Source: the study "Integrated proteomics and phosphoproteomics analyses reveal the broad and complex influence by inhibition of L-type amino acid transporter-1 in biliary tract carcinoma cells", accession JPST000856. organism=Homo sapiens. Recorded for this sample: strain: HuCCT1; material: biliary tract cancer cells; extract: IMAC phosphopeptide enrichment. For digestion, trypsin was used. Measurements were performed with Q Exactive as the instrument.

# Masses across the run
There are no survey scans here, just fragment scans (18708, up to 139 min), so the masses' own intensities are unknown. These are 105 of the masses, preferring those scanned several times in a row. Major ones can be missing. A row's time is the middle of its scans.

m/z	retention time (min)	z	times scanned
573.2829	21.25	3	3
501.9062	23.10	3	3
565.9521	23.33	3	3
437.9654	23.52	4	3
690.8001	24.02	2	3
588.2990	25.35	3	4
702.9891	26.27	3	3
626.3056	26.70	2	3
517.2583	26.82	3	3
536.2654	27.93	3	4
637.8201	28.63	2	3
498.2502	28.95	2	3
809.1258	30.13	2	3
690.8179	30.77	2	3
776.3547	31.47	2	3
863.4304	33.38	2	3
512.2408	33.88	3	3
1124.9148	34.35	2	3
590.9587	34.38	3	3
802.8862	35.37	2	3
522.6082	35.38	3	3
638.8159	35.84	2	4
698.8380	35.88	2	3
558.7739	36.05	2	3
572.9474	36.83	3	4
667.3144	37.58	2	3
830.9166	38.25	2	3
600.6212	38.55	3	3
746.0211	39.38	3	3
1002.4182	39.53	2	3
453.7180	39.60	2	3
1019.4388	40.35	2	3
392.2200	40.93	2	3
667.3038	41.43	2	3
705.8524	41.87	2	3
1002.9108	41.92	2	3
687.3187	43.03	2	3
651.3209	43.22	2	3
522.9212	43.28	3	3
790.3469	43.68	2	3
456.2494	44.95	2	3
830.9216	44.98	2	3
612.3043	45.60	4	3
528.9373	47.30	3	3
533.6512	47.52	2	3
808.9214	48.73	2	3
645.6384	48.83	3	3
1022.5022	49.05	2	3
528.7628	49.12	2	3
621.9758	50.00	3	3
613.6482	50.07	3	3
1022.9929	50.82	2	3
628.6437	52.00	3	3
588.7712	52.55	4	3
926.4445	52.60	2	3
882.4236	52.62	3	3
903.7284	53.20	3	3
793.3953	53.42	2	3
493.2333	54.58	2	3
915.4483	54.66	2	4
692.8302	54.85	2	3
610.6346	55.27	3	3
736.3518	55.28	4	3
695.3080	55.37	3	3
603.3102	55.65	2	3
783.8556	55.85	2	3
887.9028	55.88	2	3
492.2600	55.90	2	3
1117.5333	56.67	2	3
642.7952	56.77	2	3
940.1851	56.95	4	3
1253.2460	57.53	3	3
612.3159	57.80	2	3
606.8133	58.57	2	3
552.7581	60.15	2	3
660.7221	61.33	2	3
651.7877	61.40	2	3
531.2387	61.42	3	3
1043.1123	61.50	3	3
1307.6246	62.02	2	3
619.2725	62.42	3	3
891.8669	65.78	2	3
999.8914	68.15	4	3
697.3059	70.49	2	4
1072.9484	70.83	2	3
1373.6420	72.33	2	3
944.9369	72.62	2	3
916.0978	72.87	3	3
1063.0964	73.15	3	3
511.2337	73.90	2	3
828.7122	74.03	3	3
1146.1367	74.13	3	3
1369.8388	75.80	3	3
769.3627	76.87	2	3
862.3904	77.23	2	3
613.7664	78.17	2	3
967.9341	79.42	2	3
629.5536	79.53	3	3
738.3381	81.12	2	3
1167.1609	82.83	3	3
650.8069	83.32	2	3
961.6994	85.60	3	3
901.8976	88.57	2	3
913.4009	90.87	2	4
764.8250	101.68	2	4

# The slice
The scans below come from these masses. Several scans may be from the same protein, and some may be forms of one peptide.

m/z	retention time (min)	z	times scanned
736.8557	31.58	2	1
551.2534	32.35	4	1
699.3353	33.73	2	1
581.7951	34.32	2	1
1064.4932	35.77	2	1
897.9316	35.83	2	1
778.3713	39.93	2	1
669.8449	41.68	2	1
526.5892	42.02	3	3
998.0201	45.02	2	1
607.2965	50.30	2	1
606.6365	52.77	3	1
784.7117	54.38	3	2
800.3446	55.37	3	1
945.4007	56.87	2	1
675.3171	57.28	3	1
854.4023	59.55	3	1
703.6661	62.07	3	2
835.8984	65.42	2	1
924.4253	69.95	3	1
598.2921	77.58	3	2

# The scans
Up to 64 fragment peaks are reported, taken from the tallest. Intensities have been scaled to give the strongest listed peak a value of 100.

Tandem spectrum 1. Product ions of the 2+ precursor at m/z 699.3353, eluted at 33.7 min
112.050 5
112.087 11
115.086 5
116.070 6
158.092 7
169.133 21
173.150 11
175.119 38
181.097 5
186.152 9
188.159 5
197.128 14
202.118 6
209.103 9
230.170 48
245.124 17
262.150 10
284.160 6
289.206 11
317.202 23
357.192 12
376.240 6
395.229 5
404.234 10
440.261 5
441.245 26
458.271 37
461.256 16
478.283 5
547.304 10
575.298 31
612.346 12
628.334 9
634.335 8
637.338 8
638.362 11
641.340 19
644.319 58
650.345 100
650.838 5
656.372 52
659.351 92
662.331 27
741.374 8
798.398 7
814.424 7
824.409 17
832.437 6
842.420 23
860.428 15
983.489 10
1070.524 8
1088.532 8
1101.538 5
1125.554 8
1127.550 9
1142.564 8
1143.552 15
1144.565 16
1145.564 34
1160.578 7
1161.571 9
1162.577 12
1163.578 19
What each peak is: y1 = 175.119, y2 = 262.150, y4 = 458.271, y6 = 656.372, b1 = 317.202, b2 = 404.234, b3 = 461.256, b4 = 575.298, y1-NH3 = 158.092, y2-NH3 = 245.124, y4-H2O = 440.261, y4-NH3 = 441.245, y6-H2O = 638.362, y10-H3PO4 = 983.489, b5-H3PO4 = 644.319, b6-H3PO4 = 741.374, b7-H3PO4 = 842.420, a1 = 289.206, a2 = 376.240, a4 = 547.304, precursor-H3PO4 2+ = 650.345, internal-PV-CO = 169.133, internal-PV = 197.128, internal-PVS = 284.160, internal-PTPV = 395.229, Imm-R-NH3 = 112.087, tag ion = 230.170
Suggested sequence: (tmt)-SSGNS(ph)PTPVSR
Confidence in the match: more likely than not, 80%
Next best: (tmt)-SSGNSPT(ph)PVSR - less likely, 15%
From: BAG family molecular chaperone regulator 4 (BAG4, O95429)

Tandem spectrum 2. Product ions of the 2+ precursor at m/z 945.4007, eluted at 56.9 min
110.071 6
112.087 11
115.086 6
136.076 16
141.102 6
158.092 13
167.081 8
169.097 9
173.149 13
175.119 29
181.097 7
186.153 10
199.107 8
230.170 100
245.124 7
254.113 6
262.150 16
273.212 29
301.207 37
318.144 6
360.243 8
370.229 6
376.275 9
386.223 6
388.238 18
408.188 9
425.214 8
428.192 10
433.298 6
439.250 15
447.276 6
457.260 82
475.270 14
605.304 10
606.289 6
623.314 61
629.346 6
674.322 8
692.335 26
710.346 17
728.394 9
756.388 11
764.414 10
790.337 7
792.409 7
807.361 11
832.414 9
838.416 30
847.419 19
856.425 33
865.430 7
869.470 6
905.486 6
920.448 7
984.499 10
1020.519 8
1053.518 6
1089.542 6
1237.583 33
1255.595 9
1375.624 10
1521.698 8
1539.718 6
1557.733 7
What each peak is: y1 = 175.119, y2 = 262.150, y3 = 425.214, y5 = 623.314, b1 = 301.207, b2 = 388.238, b3 = 475.270, b5 = 629.346, y1-NH3 = 158.092, y2-NH3 = 245.124, y3-NH3 = 408.188, y5-H2O = 605.304, y5-NH3 = 606.289, y6-H3PO4 = 692.335, y7-H3PO4 = 807.361, y8-H3PO4 = 920.448, b2-H2O = 370.229, b3-H2O = 457.260, a1 = 273.212, a2 = 360.243, a3 = 447.276, internal-PT-H2O = 181.097, internal-PT = 199.107, Imm-R-NH3 = 112.087, Imm-Y = 136.076, tag ion = 230.170
Suggested sequence: (tmt)-ASSPGY(ph)IDS(ph)PTYSR
Confidence in the match: about even, 50%
Next best: (tmt)-ASS(ph)PGYIDS(ph)PTYSR - about even, 45%
From: Actin-binding LIM protein 3 (ABLIM3, O94929)

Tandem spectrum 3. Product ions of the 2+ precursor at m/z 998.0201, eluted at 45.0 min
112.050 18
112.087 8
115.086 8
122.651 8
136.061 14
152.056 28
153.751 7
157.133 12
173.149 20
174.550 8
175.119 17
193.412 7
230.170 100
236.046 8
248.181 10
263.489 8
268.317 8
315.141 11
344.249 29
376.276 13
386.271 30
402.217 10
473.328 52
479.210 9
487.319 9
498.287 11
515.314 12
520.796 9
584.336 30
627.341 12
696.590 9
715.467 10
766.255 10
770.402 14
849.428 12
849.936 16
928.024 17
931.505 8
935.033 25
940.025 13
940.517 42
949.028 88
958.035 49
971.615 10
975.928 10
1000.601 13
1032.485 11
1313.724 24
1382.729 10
What each peak is: y1 = 376.276, y2 = 473.328, y6 = 1000.601, y9 = 1313.724, b1 = 386.271, b2 = 515.314, b2-NH3 = 498.287, b3-H3PO4 = 584.336, a2 = 487.319, precursor-H3PO4 2+ = 949.028, Imm-R-NH3 = 112.087, tag ion = 230.170
Suggested sequence: (tmt)-RES(ph)PSEERLEPK(tmt)
Confidence in the match: almost certain, 99%
From: Mitotic deacetylase-associated SANT domain protein (MIDEAS, Q6PJG2)

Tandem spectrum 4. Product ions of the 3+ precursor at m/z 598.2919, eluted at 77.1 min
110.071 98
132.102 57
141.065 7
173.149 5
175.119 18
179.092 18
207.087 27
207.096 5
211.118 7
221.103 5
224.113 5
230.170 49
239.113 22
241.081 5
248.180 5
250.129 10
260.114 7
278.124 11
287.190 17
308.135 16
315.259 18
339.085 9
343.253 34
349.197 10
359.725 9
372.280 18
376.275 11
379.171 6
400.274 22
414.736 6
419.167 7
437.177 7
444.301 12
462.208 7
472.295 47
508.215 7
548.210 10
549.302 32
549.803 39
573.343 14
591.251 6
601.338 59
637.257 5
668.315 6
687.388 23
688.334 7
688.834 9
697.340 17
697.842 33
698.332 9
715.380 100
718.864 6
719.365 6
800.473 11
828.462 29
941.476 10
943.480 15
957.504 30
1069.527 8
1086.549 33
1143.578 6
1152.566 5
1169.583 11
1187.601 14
What each peak is: y1 = 132.102, b1 = 343.253, b2 = 472.295, b3 = 601.338, b4 = 715.380, b5 = 828.462, b6 = 957.504, b7 = 1086.549, b7-NH3 = 1069.527, b8-H3PO4 = 1169.583, b10-H3PO4 2+ = 697.340, a1 = 315.259, a2 = 444.301, a3 = 573.343, a4 = 687.388, a5 = 800.473, Imm-H = 110.071, tag ion = 230.170
Suggested sequence: (tmt)-LEENLQ(deam)ET(ph)HSAVL
Confidence in the match: more likely than not, 65%
From: Solute carrier family 35 member F2 (SLC35F2, Q8IXU6), if the peptide is right

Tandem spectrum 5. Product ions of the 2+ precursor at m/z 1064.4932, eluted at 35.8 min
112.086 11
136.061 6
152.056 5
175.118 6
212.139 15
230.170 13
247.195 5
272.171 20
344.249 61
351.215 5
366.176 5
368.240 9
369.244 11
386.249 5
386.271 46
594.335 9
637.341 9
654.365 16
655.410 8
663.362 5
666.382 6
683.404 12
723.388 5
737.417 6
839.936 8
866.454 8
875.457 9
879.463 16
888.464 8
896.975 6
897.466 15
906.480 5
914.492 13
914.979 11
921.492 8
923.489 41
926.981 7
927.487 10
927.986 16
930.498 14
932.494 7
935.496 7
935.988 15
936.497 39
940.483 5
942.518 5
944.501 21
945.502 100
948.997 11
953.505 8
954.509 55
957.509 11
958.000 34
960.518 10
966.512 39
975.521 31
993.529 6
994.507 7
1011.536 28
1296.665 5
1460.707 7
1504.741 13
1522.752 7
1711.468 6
What each peak is: y1 = 175.118, y2 = 272.171, y5 = 654.365, b1 = 386.271, b4 = 683.404, b7 = 942.518, y5-NH3 = 637.341, y6-H3PO4 = 723.388, y8-H3PO4 = 921.492, b4-NH3 = 666.382, b5-NH3 = 737.417, b8-H3PO4 = 1011.536, a4 = 655.410, Imm-R-NH3 = 112.086, tag ion = 230.170
Suggested sequence: (tmt)-RPAEATSS(ph)PTS(ph)PERPR
Confidence in the match: highly likely, 85%
Next best: (tmt)-RPAEATSS(ph)PT(ph)SPERPR - less likely, 5%; (tmt)-RPAEATSSPT(ph)S(ph)PERPR - less likely, 5%
From: Multiple myeloma tumor-associated protein 2 (MMTAG2, Q9BU76)

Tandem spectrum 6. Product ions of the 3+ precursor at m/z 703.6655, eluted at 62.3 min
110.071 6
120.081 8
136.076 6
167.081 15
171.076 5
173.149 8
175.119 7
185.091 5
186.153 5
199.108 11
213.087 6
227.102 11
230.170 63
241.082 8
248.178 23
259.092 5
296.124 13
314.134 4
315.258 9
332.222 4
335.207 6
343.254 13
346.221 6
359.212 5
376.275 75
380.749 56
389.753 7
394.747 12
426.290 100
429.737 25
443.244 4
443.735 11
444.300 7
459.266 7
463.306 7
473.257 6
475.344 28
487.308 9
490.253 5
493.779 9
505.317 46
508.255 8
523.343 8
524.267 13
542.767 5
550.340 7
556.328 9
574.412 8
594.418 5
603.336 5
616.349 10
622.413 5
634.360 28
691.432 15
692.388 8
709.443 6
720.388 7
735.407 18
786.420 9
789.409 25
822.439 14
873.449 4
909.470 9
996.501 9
What each peak is: y1 = 376.275, y2 = 505.317, y3 = 634.360, y4 = 735.407, y5 = 822.439, y6 = 909.470, y7 = 996.501, b1 = 343.254, b2 = 524.267, b4 = 720.388, y2-H2O = 487.308, y3-H2O = 616.349, b2-H3PO4 = 426.290, b3-H3PO4 = 523.343, b4-H3PO4 = 622.413, b5-H3PO4 = 789.409, a1 = 315.258, internal-PE-CO = 199.108, internal-PE = 227.102, internal-EE-H2O = 241.082, internal-EE = 259.092, internal-PES-H2O = 296.124, internal-PES = 314.134, tag ion = 230.170
Suggested sequence: (tmt)-LT(ph)PVS(ph)PESSSTEEK(tmt)
Confidence in the match: almost certain, 99%
From: Sequestosome-1 (SQSTM1, Q13501)

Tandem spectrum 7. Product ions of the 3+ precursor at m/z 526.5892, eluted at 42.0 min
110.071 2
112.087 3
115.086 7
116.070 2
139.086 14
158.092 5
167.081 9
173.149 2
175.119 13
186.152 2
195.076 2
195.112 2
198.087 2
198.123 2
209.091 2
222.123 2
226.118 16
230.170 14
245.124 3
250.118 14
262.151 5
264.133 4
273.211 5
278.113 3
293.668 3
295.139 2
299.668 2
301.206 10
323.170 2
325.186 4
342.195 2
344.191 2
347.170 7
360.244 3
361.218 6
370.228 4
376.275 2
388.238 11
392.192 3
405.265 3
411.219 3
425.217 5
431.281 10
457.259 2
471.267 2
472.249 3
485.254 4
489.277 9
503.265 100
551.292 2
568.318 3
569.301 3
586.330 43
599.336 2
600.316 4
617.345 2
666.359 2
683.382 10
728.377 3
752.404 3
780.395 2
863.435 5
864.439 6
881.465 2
What each peak is: y1 = 175.119, y2 = 262.151, y3 = 361.218, y4 = 489.277, y5 = 586.330, y5 2+ = 293.668, y6 = 683.382, y6 2+ = 342.195, b1 = 301.206, b2 = 388.238, b3 = 503.265, b4 = 600.316, b5 = 728.377, y1-NH3 = 158.092, y2-NH3 = 245.124, y3-NH3 = 344.191, y4-H2O = 471.267, y4-NH3 = 472.249, y5-H2O = 568.318, y5-NH3 = 569.301, y6-NH3 = 666.359, y7-H3PO4 = 752.404, b2-H2O = 370.228, b3-H2O = 485.254, a1 = 273.211, a2 = 360.244, internal-PP = 195.112, internal-PQ-CO = 198.123, internal-PQ = 226.118, internal-PPQ = 323.170, internal-PQV = 325.186, Imm-R-NH3 = 112.087, tag ion = 230.170
Suggested sequence: (tmt)-ASDPQS(ph)PPQVSR
Confidence in the match: almost certain, 99%
From: Serine/threonine-protein kinase TAO1 (TAOK1, Q7L7X3)

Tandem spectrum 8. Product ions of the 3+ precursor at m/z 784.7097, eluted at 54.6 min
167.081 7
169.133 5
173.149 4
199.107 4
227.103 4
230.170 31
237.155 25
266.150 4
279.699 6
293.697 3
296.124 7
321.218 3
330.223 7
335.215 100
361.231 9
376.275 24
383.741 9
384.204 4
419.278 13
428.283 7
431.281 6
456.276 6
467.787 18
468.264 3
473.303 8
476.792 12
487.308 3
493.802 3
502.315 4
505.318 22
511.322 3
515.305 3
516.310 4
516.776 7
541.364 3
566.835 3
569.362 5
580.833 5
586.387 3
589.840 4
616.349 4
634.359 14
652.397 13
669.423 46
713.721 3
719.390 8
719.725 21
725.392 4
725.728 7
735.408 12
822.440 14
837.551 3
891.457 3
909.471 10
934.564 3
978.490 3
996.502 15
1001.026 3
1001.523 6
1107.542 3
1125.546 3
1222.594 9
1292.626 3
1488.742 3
Compared with scan 6, the neutral mass is about 243.13 Da heavier. Recurring here: scan 6's y1, y2, y3, y4, y5, y6 and y7. Shifted by that mass: that scan's b1 to 586.387 (b3 here).
What each peak is: y1 = 376.275, y2 = 505.318, y3 = 634.359, y4 = 735.408, y5 = 822.440, y6 = 909.471, y7 = 996.502, y8 = 1125.546, y9 = 1222.594, b2 = 473.303, b2 2+ = 237.155, b3 = 586.387, b3 2+ = 293.697, b4 2+ = 384.204, y2-H2O = 487.308, y3-H2O = 616.349, y6-H2O = 891.457, y7-H2O = 978.490, y8-H2O = 1107.542, b2-NH3 = 456.276, b3-NH3 = 569.362, b4-H3PO4 = 669.423, b4-H3PO4 2+ = 335.215, b5-H3PO4 2+ = 383.741, b7-H3PO4 2+ = 516.776, internal-PE-CO = 199.107, internal-PE = 227.103, tag ion = 230.170
Suggested sequence: (tmt)-SRLT(ph)PVS(ph)PESSSTEEK(tmt)
Confidence in the match: almost certain, 99%
From: Sequestosome-1 (SQSTM1, Q13501)

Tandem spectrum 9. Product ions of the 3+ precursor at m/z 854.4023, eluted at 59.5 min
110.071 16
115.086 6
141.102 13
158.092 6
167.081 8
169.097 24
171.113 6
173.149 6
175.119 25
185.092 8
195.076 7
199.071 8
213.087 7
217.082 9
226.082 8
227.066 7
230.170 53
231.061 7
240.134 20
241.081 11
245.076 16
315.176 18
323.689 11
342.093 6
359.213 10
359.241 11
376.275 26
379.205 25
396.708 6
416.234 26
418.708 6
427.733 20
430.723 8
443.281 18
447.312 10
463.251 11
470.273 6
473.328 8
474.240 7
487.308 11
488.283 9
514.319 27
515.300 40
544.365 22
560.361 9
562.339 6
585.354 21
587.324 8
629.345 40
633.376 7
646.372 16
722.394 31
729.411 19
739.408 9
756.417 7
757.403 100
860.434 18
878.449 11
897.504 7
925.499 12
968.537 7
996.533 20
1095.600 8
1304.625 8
What each peak is: y1 = 175.119, y3 = 359.241, y4 = 488.283, y6 = 722.394, b1 = 359.213, b2 = 416.234, b3 = 515.300, b4 = 629.345, b5 = 757.403, b7 = 925.499, b8 = 996.533, b9 = 1095.600, y1-NH3 = 158.092, y4-H2O = 470.273, y8-H3PO4 = 878.449, a3 = 487.308, a5 = 729.411, a7 = 897.504, a8 = 968.537, internal-PA-CO = 141.102, internal-PA = 169.097, internal-AV = 171.113, internal-ED-CO = 217.082, internal-ED-H2O = 227.066, internal-PAA = 240.134, internal-ED = 245.076, Imm-H = 110.071, tag ion = 230.170
Suggested sequence: (tmt)-EGVNQPAAVVM(ox)EDSS(ph)PHEALR
Confidence in the match: more likely than not, 80%
Next best: (tmt)-EGVNQPAAVVM(ox)EDS(ph)SPHEALR - less likely, 15%
From: Leucine zipper protein 1 (LUZP1, Q86V48)

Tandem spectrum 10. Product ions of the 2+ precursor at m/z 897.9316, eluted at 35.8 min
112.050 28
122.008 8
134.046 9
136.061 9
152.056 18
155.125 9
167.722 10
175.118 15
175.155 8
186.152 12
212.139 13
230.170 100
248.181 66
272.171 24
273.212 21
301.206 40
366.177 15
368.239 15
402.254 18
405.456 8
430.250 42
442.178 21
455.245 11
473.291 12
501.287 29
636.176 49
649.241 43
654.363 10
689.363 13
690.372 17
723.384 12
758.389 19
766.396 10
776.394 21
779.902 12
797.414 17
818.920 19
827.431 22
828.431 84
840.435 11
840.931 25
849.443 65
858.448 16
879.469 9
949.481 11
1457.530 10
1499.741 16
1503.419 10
Relative to scan 5, the neutral mass is about 333.12 Da lighter. Recurring here: that scan's y1, y2 and y5.
What each peak is: y1 = 175.118, y2 = 272.171, y5 = 654.363, b1 = 301.206, b2 = 430.250, b3 = 501.287, b5 = 689.363, b6 = 776.394, y6-H3PO4 = 723.384, b6-H2O = 758.389, a1 = 273.212, a2 = 402.254, a3 = 473.291, tag ion = 230.170
Suggested sequence: (tmt)-AEATSSPTS(ph)PERPR
Confidence in the match: more likely than not, 80%
Next best: (tmt)-AEATSSPT(ph)SPERPR - less likely, 20%
From: Multiple myeloma tumor-associated protein 2 (MMTAG2, Q9BU76)

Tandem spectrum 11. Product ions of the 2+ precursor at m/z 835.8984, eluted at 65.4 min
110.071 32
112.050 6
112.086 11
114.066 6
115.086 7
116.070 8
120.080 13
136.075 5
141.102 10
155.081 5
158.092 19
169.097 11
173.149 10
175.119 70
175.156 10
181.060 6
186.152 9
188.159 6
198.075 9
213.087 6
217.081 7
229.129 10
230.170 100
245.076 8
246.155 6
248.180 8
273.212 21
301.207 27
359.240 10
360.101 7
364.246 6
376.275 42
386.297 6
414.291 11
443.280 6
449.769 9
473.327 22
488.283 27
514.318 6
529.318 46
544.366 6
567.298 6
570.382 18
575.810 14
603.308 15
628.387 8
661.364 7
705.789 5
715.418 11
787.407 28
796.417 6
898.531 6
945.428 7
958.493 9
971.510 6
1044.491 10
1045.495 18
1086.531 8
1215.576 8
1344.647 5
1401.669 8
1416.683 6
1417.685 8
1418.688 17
What each peak is: y1 = 175.119, y2 = 246.155, y3 = 359.240, y4 = 488.283, y5 = 603.308, b1 = 301.207, b2 = 414.291, b3 = 529.318, b4 = 628.387, b5 = 715.418, y1-NH3 = 158.092, y2-NH3 = 229.129, y9-H3PO4 = 945.428, y10-H3PO4 = 1044.491, a1 = 273.212, a2 = 386.297, internal-DDE = 360.101, Imm-R-NH3 = 112.086, tag ion = 230.170
Suggested sequence: (tmt)-ALDVSAS(ph)DDEIAR
Confidence in the match: highly likely, 90%
Next best: (tmt)-ALDVS(ph)ASDDEIAR - less likely, 10%
From: Acylamino-acid-releasing enzyme (APEH, P13798)

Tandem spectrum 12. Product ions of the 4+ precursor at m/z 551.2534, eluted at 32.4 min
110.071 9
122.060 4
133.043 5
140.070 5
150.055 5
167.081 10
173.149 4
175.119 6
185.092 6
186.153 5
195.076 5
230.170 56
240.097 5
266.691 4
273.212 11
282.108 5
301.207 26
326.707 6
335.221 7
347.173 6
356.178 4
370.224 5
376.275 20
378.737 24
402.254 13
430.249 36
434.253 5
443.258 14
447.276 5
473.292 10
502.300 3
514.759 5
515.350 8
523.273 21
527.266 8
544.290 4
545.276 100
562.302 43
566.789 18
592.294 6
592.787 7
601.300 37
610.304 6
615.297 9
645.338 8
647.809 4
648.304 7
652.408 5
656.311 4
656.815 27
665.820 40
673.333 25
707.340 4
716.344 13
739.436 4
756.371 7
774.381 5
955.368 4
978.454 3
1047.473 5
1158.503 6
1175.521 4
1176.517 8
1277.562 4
What each peak is: y1 = 376.275, y2 2+ = 266.691, y3 2+ = 335.221, y4 2+ = 378.737, y5 2+ = 443.258, y6 2+ = 523.273, y7 2+ = 566.789, b1 = 301.207, b2 = 430.249, b3 = 545.276, b4 = 673.333, b5 = 774.381, y2-NH3 = 515.350, y3-NH3 = 652.408, y3-NH3 2+ = 326.707, y4-NH3 = 739.436, y4-NH3 2+ = 370.224, y5-H2O 2+ = 434.253, y6-NH3 2+ = 514.759, y8-H3PO4 2+ = 601.300, y9-H3PO4 2+ = 665.820, y10-H3PO4 2+ = 716.344, b3-H2O = 527.266, b4-NH3 = 656.311, b5-H2O = 756.371, a1 = 273.212, a2 = 402.254, a4 = 645.338, Imm-H = 110.071, Imm-C(cam) = 133.043, tag ion = 230.170
Suggested sequence: (tmt)-AEDQTES(ph)SC(cam)ESHRK(tmt)
Confidence in the match: highly likely, 90%
Next best: (tmt)-AEDQTESS(ph)C(cam)ESHRK(tmt) - less likely, 5%
From: Multiple myeloma tumor-associated protein 2 (MMTAG2, Q9BU76)

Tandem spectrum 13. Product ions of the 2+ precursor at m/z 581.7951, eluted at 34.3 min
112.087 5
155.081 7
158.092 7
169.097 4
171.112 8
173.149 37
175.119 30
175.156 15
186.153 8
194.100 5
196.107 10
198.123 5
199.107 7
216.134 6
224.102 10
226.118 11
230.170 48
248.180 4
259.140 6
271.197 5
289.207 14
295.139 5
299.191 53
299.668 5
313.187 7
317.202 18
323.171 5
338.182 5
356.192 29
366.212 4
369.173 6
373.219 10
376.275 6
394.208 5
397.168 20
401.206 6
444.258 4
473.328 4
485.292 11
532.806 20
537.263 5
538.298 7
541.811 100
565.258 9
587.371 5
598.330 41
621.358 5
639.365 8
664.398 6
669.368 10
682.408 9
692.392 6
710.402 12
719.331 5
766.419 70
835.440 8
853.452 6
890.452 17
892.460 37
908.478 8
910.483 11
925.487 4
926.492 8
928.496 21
What each peak is: y1 = 175.119, y3 = 373.219, y4 = 444.258, y6 = 598.330, y6 2+ = 299.668, y7 = 669.368, y8 = 766.419, b1 = 397.168, b3 = 565.258, b5 = 719.331, y1-NH3 = 158.092, y2-NH3 = 259.140, y3-NH3 = 356.192, b5-H3PO4 = 621.358, b6-H3PO4 = 692.392, a1 = 369.173, a3 = 537.263, precursor-H3PO4 2+ = 532.806, internal-APG = 226.118, internal-PAPG = 323.171, internal-PAPGA = 394.208, Imm-R-NH3 = 112.087, tag ion = 230.170
Suggested sequence: (tmt)-S(ph)PAPGAPTR
Confidence in the match: almost certain, 99%
From: Myb-binding protein 1A (MYBBP1A, Q9BQG0)

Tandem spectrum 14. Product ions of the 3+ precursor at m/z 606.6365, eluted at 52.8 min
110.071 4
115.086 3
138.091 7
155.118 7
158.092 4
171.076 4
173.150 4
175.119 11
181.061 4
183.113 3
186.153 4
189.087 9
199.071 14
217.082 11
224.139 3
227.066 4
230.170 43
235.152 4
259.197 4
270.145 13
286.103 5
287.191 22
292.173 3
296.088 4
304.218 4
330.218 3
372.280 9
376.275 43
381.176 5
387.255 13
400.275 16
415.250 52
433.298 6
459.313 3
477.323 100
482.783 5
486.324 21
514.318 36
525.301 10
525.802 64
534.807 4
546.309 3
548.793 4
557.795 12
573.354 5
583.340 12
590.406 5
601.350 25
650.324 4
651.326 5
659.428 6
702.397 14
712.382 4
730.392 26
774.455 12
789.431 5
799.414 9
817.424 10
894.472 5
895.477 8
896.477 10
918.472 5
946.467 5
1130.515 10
What each peak is: y1 = 376.275, y2 = 477.323, y3 = 590.406, b1 = 287.191, b2 = 415.250, b3 = 514.318, b4 = 601.350, b5 = 730.392, b6 = 817.424, b7 = 946.467, y2-H2O = 459.313, y4-H3PO4 = 659.428, y4-H3PO4 2+ = 330.218, y5-H3PO4 = 774.455, b4-H2O = 583.340, b5-H2O = 712.382, b6-H2O = 799.414, b9-H3PO4 = 1130.515, a1 = 259.197, a2 = 387.255, a3 = 486.324, a4 = 573.354, a5 = 702.397, a6 = 789.431, a7 = 918.472, internal-SE-CO = 189.087, internal-SE-H2O = 199.071, internal-SE = 217.082, tag ion = 230.170
Suggested sequence: (tmt)-GQVSESEDS(ph)ITK(tmt)
Confidence in the match: almost certain, 99%
From: Chromosome-associated kinesin KIF4A (KIF4A, O95239)

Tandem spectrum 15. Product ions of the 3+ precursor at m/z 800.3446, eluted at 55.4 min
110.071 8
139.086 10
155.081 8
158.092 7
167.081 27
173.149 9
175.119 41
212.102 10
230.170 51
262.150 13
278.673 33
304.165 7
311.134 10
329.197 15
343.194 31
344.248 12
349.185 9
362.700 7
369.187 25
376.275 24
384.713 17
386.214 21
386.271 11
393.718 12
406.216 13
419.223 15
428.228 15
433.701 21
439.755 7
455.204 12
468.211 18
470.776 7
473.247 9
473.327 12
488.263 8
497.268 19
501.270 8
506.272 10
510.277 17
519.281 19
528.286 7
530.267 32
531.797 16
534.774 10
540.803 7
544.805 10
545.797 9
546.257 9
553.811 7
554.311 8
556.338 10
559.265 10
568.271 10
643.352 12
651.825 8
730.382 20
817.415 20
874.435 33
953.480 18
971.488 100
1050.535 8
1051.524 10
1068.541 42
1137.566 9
What each peak is: y1 = 175.119, y3 = 386.214, y4 = 473.247, y5 = 530.267, y6 = 643.352, y7 = 730.382, y8 = 817.415, y9 = 874.435, y10 = 971.488, y11 = 1068.541, y11 2+ = 534.774, b1 = 386.271, y1-NH3 = 158.092, y3-NH3 = 369.187, y10-H2O = 953.480, y11-H2O = 1050.535, y11-NH3 = 1051.524, y12-H3PO4 = 1137.566, b3-H3PO4 = 556.338, b3-H3PO4 2+ = 278.673, b4-H3PO4 2+ = 343.194, b5-H3PO4 2+ = 433.701, internal-PG = 155.081, internal-PN = 212.102, tag ion = 230.170
Suggested sequence: (tmt)-RTS(ph)ET(ph)SIS(ph)PPGSSIGSPNR
Confidence in the match: about even, 50%
Next best: (tmt)-RTS(ph)ETS(ph)IS(ph)PPGSSIGSPNR - less likely, 25%; (tmt)-RT(ph)SET(ph)SIS(ph)PPGSSIGSPNR - less likely, 10%; (tmt)-RT(ph)SETS(ph)IS(ph)PPGSSIGSPNR - less likely, 5%
From: Actin-binding LIM protein 3 (ABLIM3, O94929)

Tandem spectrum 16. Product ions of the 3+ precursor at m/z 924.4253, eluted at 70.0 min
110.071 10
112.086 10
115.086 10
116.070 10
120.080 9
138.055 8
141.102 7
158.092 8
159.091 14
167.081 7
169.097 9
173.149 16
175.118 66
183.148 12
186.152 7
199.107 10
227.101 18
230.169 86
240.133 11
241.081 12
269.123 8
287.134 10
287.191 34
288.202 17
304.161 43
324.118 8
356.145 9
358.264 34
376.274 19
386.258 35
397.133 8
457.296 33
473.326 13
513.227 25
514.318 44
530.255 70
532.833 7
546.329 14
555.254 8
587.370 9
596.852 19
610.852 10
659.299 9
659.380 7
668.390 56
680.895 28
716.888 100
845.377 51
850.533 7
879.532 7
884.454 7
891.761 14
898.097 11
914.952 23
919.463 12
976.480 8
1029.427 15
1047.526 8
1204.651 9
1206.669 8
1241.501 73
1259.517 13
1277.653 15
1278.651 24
What each peak is: y1 = 175.118, y2 = 304.161, y4 = 530.255, y5 = 659.299, y6 = 845.377, b1 = 287.191, b2 = 386.258, b3 = 457.296, b4 = 514.318, b6 = 668.390, b10 2+ = 546.329, b11 2+ = 610.852, b12 2+ = 659.380, b13 2+ = 716.888, y1-NH3 = 158.092, y2-NH3 = 287.134, y4-NH3 = 513.227, y8-H3PO4 = 1029.427, y10-H3PO4 = 1241.501, b17-H3PO4 2+ = 914.952, a2 = 358.264, precursor-H3PO4 3+ = 891.761, internal-EP-CO = 199.107, internal-EP = 227.101, internal-EPE = 356.145, Imm-R-NH3 = 112.086, Imm-W = 159.091, tag ion = 230.169
Suggested sequence: (tmt)-GVAGPGPIGREPDPDS(ph)DWEPEER
Confidence in the match: almost certain, 99%
From: Neugrin (NGRN, Q9NPE2)

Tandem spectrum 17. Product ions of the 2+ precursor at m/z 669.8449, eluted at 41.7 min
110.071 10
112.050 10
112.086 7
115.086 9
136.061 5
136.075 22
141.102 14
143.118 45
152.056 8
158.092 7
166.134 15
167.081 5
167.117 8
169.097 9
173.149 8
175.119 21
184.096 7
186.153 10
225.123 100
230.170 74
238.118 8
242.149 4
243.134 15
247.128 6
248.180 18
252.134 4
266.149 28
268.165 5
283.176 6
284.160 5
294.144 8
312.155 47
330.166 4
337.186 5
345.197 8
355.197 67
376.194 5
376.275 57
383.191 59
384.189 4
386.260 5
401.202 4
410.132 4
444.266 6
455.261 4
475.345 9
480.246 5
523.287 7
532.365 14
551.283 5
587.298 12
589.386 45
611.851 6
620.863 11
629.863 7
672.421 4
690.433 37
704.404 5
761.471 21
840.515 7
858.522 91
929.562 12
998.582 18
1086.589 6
What each peak is: y1 = 376.275, y2 = 475.345, y3 = 532.365, y4 = 589.386, b3-H3PO4 = 523.287, precursor-H3PO4 2+ = 620.863, Imm-H = 110.071, tag ion = 230.170
Suggested sequence: (tmt)-HS(ph)SEGGVK(tmt)
Confidence in the match: about even, 50%
Next best: (tmt)-HSS(ph)EGGVK(tmt) - less likely, 35%
From: Protein THEMIS2 (THEMIS2, Q5TEJ8)

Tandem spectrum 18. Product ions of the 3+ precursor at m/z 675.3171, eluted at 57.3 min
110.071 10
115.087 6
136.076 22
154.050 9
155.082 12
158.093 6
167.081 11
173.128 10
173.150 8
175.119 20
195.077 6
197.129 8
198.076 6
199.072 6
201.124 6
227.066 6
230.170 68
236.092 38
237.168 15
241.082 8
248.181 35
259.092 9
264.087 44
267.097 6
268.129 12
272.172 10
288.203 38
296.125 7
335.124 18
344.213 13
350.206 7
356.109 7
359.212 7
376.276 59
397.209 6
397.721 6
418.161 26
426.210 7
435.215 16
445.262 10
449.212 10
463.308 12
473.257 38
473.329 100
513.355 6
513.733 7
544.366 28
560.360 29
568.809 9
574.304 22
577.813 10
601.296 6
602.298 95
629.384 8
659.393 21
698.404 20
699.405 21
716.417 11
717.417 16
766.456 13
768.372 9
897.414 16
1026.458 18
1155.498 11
What each peak is: y1 = 175.119, y6 = 629.384, y7 = 716.417, y1-NH3 = 158.093, y7-H2O = 698.404, tag ion = 230.170, y7-H2O isotope = 699.405, y7 isotope = 717.417
Suggested sequence: (tmt)-DLS(ph)GM(ox)FTTESRLGGAR as its M+1 isotope
Confidence in the match: less likely, 35%
Next best: (tmt)-DLSGM(ox)FTTES(ph)RLGGAR as its M+1 isotope - less likely, 15%
From: Cleavage and polyadenylation specificity factor subunit 1 (CPSF1, Q10570), if the peptide is right

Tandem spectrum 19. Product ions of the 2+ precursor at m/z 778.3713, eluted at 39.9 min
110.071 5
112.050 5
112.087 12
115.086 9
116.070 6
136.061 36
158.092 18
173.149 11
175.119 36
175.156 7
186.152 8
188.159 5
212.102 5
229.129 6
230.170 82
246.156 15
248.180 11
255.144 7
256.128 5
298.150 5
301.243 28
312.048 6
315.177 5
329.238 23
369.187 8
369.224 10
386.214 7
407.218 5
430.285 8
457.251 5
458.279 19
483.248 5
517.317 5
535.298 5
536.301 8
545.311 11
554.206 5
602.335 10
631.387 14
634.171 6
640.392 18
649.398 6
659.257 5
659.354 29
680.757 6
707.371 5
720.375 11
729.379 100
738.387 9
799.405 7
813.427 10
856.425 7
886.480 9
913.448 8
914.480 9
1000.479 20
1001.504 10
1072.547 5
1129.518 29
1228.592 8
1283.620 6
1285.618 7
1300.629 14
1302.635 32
What each peak is: y1 = 175.119, y2 = 246.156, b1 = 329.238, b2 = 458.279, b3 = 545.311, b4 = 602.335, b5 = 659.354, b7 = 813.427, b8 = 914.480, b9 = 1001.504, b10 = 1072.547, y1-NH3 = 158.092, y2-NH3 = 229.129, y3-H3PO4 = 315.177, y4-H3PO4 = 386.214, y5-H3PO4 = 457.251, y9-H3PO4 = 799.405, y10-H3PO4 = 856.425, y11-H3PO4 = 913.448, y12-H3PO4 = 1000.479, y13-H3PO4 = 1129.518, b6-H2O = 738.387, a1 = 301.243, a2 = 430.285, a3 = 517.317, a8 = 886.480, precursor-H3PO4 2+ = 729.379, internal-GGP = 212.102, internal-PGT = 256.128, Imm-R-NH3 = 112.087, tag ion = 230.170
Suggested sequence: (tmt)-VESGGPGTSAAS(ph)AR
Confidence in the match: almost certain, 98%
From: Multiple myeloma tumor-associated protein 2 (MMTAG2, Q9BU76)

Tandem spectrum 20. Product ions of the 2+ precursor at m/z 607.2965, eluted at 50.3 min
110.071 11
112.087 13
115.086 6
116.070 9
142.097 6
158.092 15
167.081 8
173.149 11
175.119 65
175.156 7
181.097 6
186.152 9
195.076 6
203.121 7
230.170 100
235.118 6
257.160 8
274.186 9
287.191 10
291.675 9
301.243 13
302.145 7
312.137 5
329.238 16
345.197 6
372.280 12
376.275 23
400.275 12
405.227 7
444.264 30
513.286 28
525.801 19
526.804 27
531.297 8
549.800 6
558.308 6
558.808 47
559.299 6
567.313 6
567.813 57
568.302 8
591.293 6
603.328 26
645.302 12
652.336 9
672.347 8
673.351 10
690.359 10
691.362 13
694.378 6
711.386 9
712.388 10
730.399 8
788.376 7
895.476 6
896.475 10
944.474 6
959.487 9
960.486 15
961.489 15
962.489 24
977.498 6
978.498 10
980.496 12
What each peak is: y1 = 175.119, y2 = 274.186, y3 = 405.227, y5 = 603.328, b1 = 329.238, b2 = 444.264, y1-NH3 = 158.092, y2-NH3 = 257.160, y6-H3PO4 = 672.347, b3-H3PO4 = 513.286, b5-H3PO4 = 711.386, a1 = 301.243, precursor-H3PO4 2+ = 558.308, Imm-R-NH3 = 112.087, tag ion = 230.170
Suggested sequence: (tmt)-VDS(ph)PTMVR
Confidence in the match: almost certain, 98%
From: Urea transporter 1 (SLC14A1, Q13336)

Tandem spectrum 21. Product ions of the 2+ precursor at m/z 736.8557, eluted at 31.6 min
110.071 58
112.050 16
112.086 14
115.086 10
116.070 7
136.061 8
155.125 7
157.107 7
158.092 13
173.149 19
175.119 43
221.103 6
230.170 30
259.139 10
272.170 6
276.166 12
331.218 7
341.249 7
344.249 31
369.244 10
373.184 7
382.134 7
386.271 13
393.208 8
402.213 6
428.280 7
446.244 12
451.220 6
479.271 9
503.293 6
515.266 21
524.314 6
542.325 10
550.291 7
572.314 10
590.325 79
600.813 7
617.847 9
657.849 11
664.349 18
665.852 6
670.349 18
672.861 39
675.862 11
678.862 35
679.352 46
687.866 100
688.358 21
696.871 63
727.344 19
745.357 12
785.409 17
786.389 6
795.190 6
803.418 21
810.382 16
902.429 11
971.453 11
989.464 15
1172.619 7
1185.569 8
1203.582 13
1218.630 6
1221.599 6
What each peak is: y1 = 175.119, y2 = 276.166, y4 = 503.293, b1 = 386.271, b5 = 803.418, b5 2+ = 402.213, y1-H2O = 157.107, y1-NH3 = 158.092, y2-NH3 = 259.139, y3-NH3 = 373.184, y5-H3PO4 = 572.314, y8-H3PO4 = 902.429, y9-H3PO4 = 989.464, b3-H2O = 542.325, b5-H2O = 785.409, b5-NH3 = 786.389, b5-H2O 2+ = 393.208, b8-H3PO4 2+ = 550.291, b9-H3PO4 2+ = 600.813, precursor-H3PO4 2+ = 687.866, Imm-R-NH3 = 112.086, tag ion = 230.170
Suggested sequence: (tmt)-RSSQDS(ph)LNTR
Confidence in the match: about even, 60%
Next best: (tmt)-RSS(ph)QDSLNTR - less likely, 30%; (tmt)-RS(ph)SQDSLNTR - less likely, 5%
From: E3 ubiquitin-protein ligase MARCHF7 (MARCHF7, Q9H992)

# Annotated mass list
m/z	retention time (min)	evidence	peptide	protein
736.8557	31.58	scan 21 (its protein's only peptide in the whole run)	(tmt)-RSSQDS(ph)LNTR (site uncertain)	MARCHF7 (rests on one peptide)
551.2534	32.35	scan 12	(tmt)-AEDQTES(ph)SC(cam)ESHRK(tmt) (site uncertain)	MMTAG2
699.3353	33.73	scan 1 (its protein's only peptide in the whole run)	(tmt)-SSGNS(ph)PTPVSR (site uncertain)	BAG4 (rests on one peptide)
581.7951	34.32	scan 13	(tmt)-S(ph)PAPGAPTR	MYBBP1A
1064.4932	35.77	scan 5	(tmt)-RPAEATSS(ph)PTS(ph)PERPR (site uncertain)	MMTAG2
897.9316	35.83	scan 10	(tmt)-AEATSSPTS(ph)PERPR (site uncertain)	MMTAG2
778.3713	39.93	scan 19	(tmt)-VESGGPGTSAAS(ph)AR	MMTAG2
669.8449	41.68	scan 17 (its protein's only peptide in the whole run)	(tmt)-HS(ph)SEGGVK(tmt) (site uncertain)	THEMIS2 (rests on one peptide)
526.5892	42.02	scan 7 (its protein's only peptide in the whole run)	(tmt)-ASDPQS(ph)PPQVSR	TAOK1 (rests on one peptide)
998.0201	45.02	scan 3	(tmt)-RES(ph)PSEERLEPK(tmt)	MIDEAS
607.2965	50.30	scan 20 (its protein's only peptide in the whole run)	(tmt)-VDS(ph)PTMVR	SLC14A1 (rests on one peptide)
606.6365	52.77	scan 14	(tmt)-GQVSESEDS(ph)ITK(tmt)	KIF4A
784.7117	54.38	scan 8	(tmt)-SRLT(ph)PVS(ph)PESSSTEEK(tmt)	SQSTM1
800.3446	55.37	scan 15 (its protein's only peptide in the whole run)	(tmt)-RTS(ph)ET(ph)SIS(ph)PPGSSIGSPNR (site uncertain)	ABLIM3 (rests on one peptide)
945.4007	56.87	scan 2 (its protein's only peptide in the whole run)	(tmt)-ASSPGY(ph)IDS(ph)PTYSR (site uncertain)	ABLIM3 (rests on one peptide)
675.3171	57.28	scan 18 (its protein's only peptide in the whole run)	(tmt)-DLS(ph)GM(ox)FTTESRLGGAR as its M+1 isotope (only a guess)	CPSF1, if the peptide is right (rests on one peptide)
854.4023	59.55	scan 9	(tmt)-EGVNQPAAVVM(ox)EDSS(ph)PHEALR (site uncertain)	LUZP1
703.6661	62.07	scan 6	(tmt)-LT(ph)PVS(ph)PESSSTEEK(tmt)	SQSTM1
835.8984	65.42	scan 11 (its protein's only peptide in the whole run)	(tmt)-ALDVSAS(ph)DDEIAR (site uncertain)	APEH (rests on one peptide)
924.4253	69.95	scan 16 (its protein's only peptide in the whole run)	(tmt)-GVAGPGPIGREPDPDS(ph)DWEPEER	NGRN (rests on one peptide)
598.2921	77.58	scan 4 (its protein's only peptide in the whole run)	(tmt)-LEENLQ(deam)ET(ph)HSAVL (uncertain)	SLC35F2, if the peptide is right (rests on one peptide)

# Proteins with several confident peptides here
- Scans 2 and 15: 2 peptides of Actin-binding LIM protein 3 (ABLIM3, O94929). These scans cover residues 275-293 and 371-384 of its 683 residues.
- Scans 5, 10, 12 and 19: 4 peptides of Multiple myeloma tumor-associated protein 2 (MMTAG2, Q9BU76). These scans cover residues 153-166, 171-184 and 210-225 of its 263 residues.
- Scans 6 and 8: 2 peptides of Sequestosome-1 (SQSTM1, Q13501). These scans cover residues 266-281 of its 440 residues.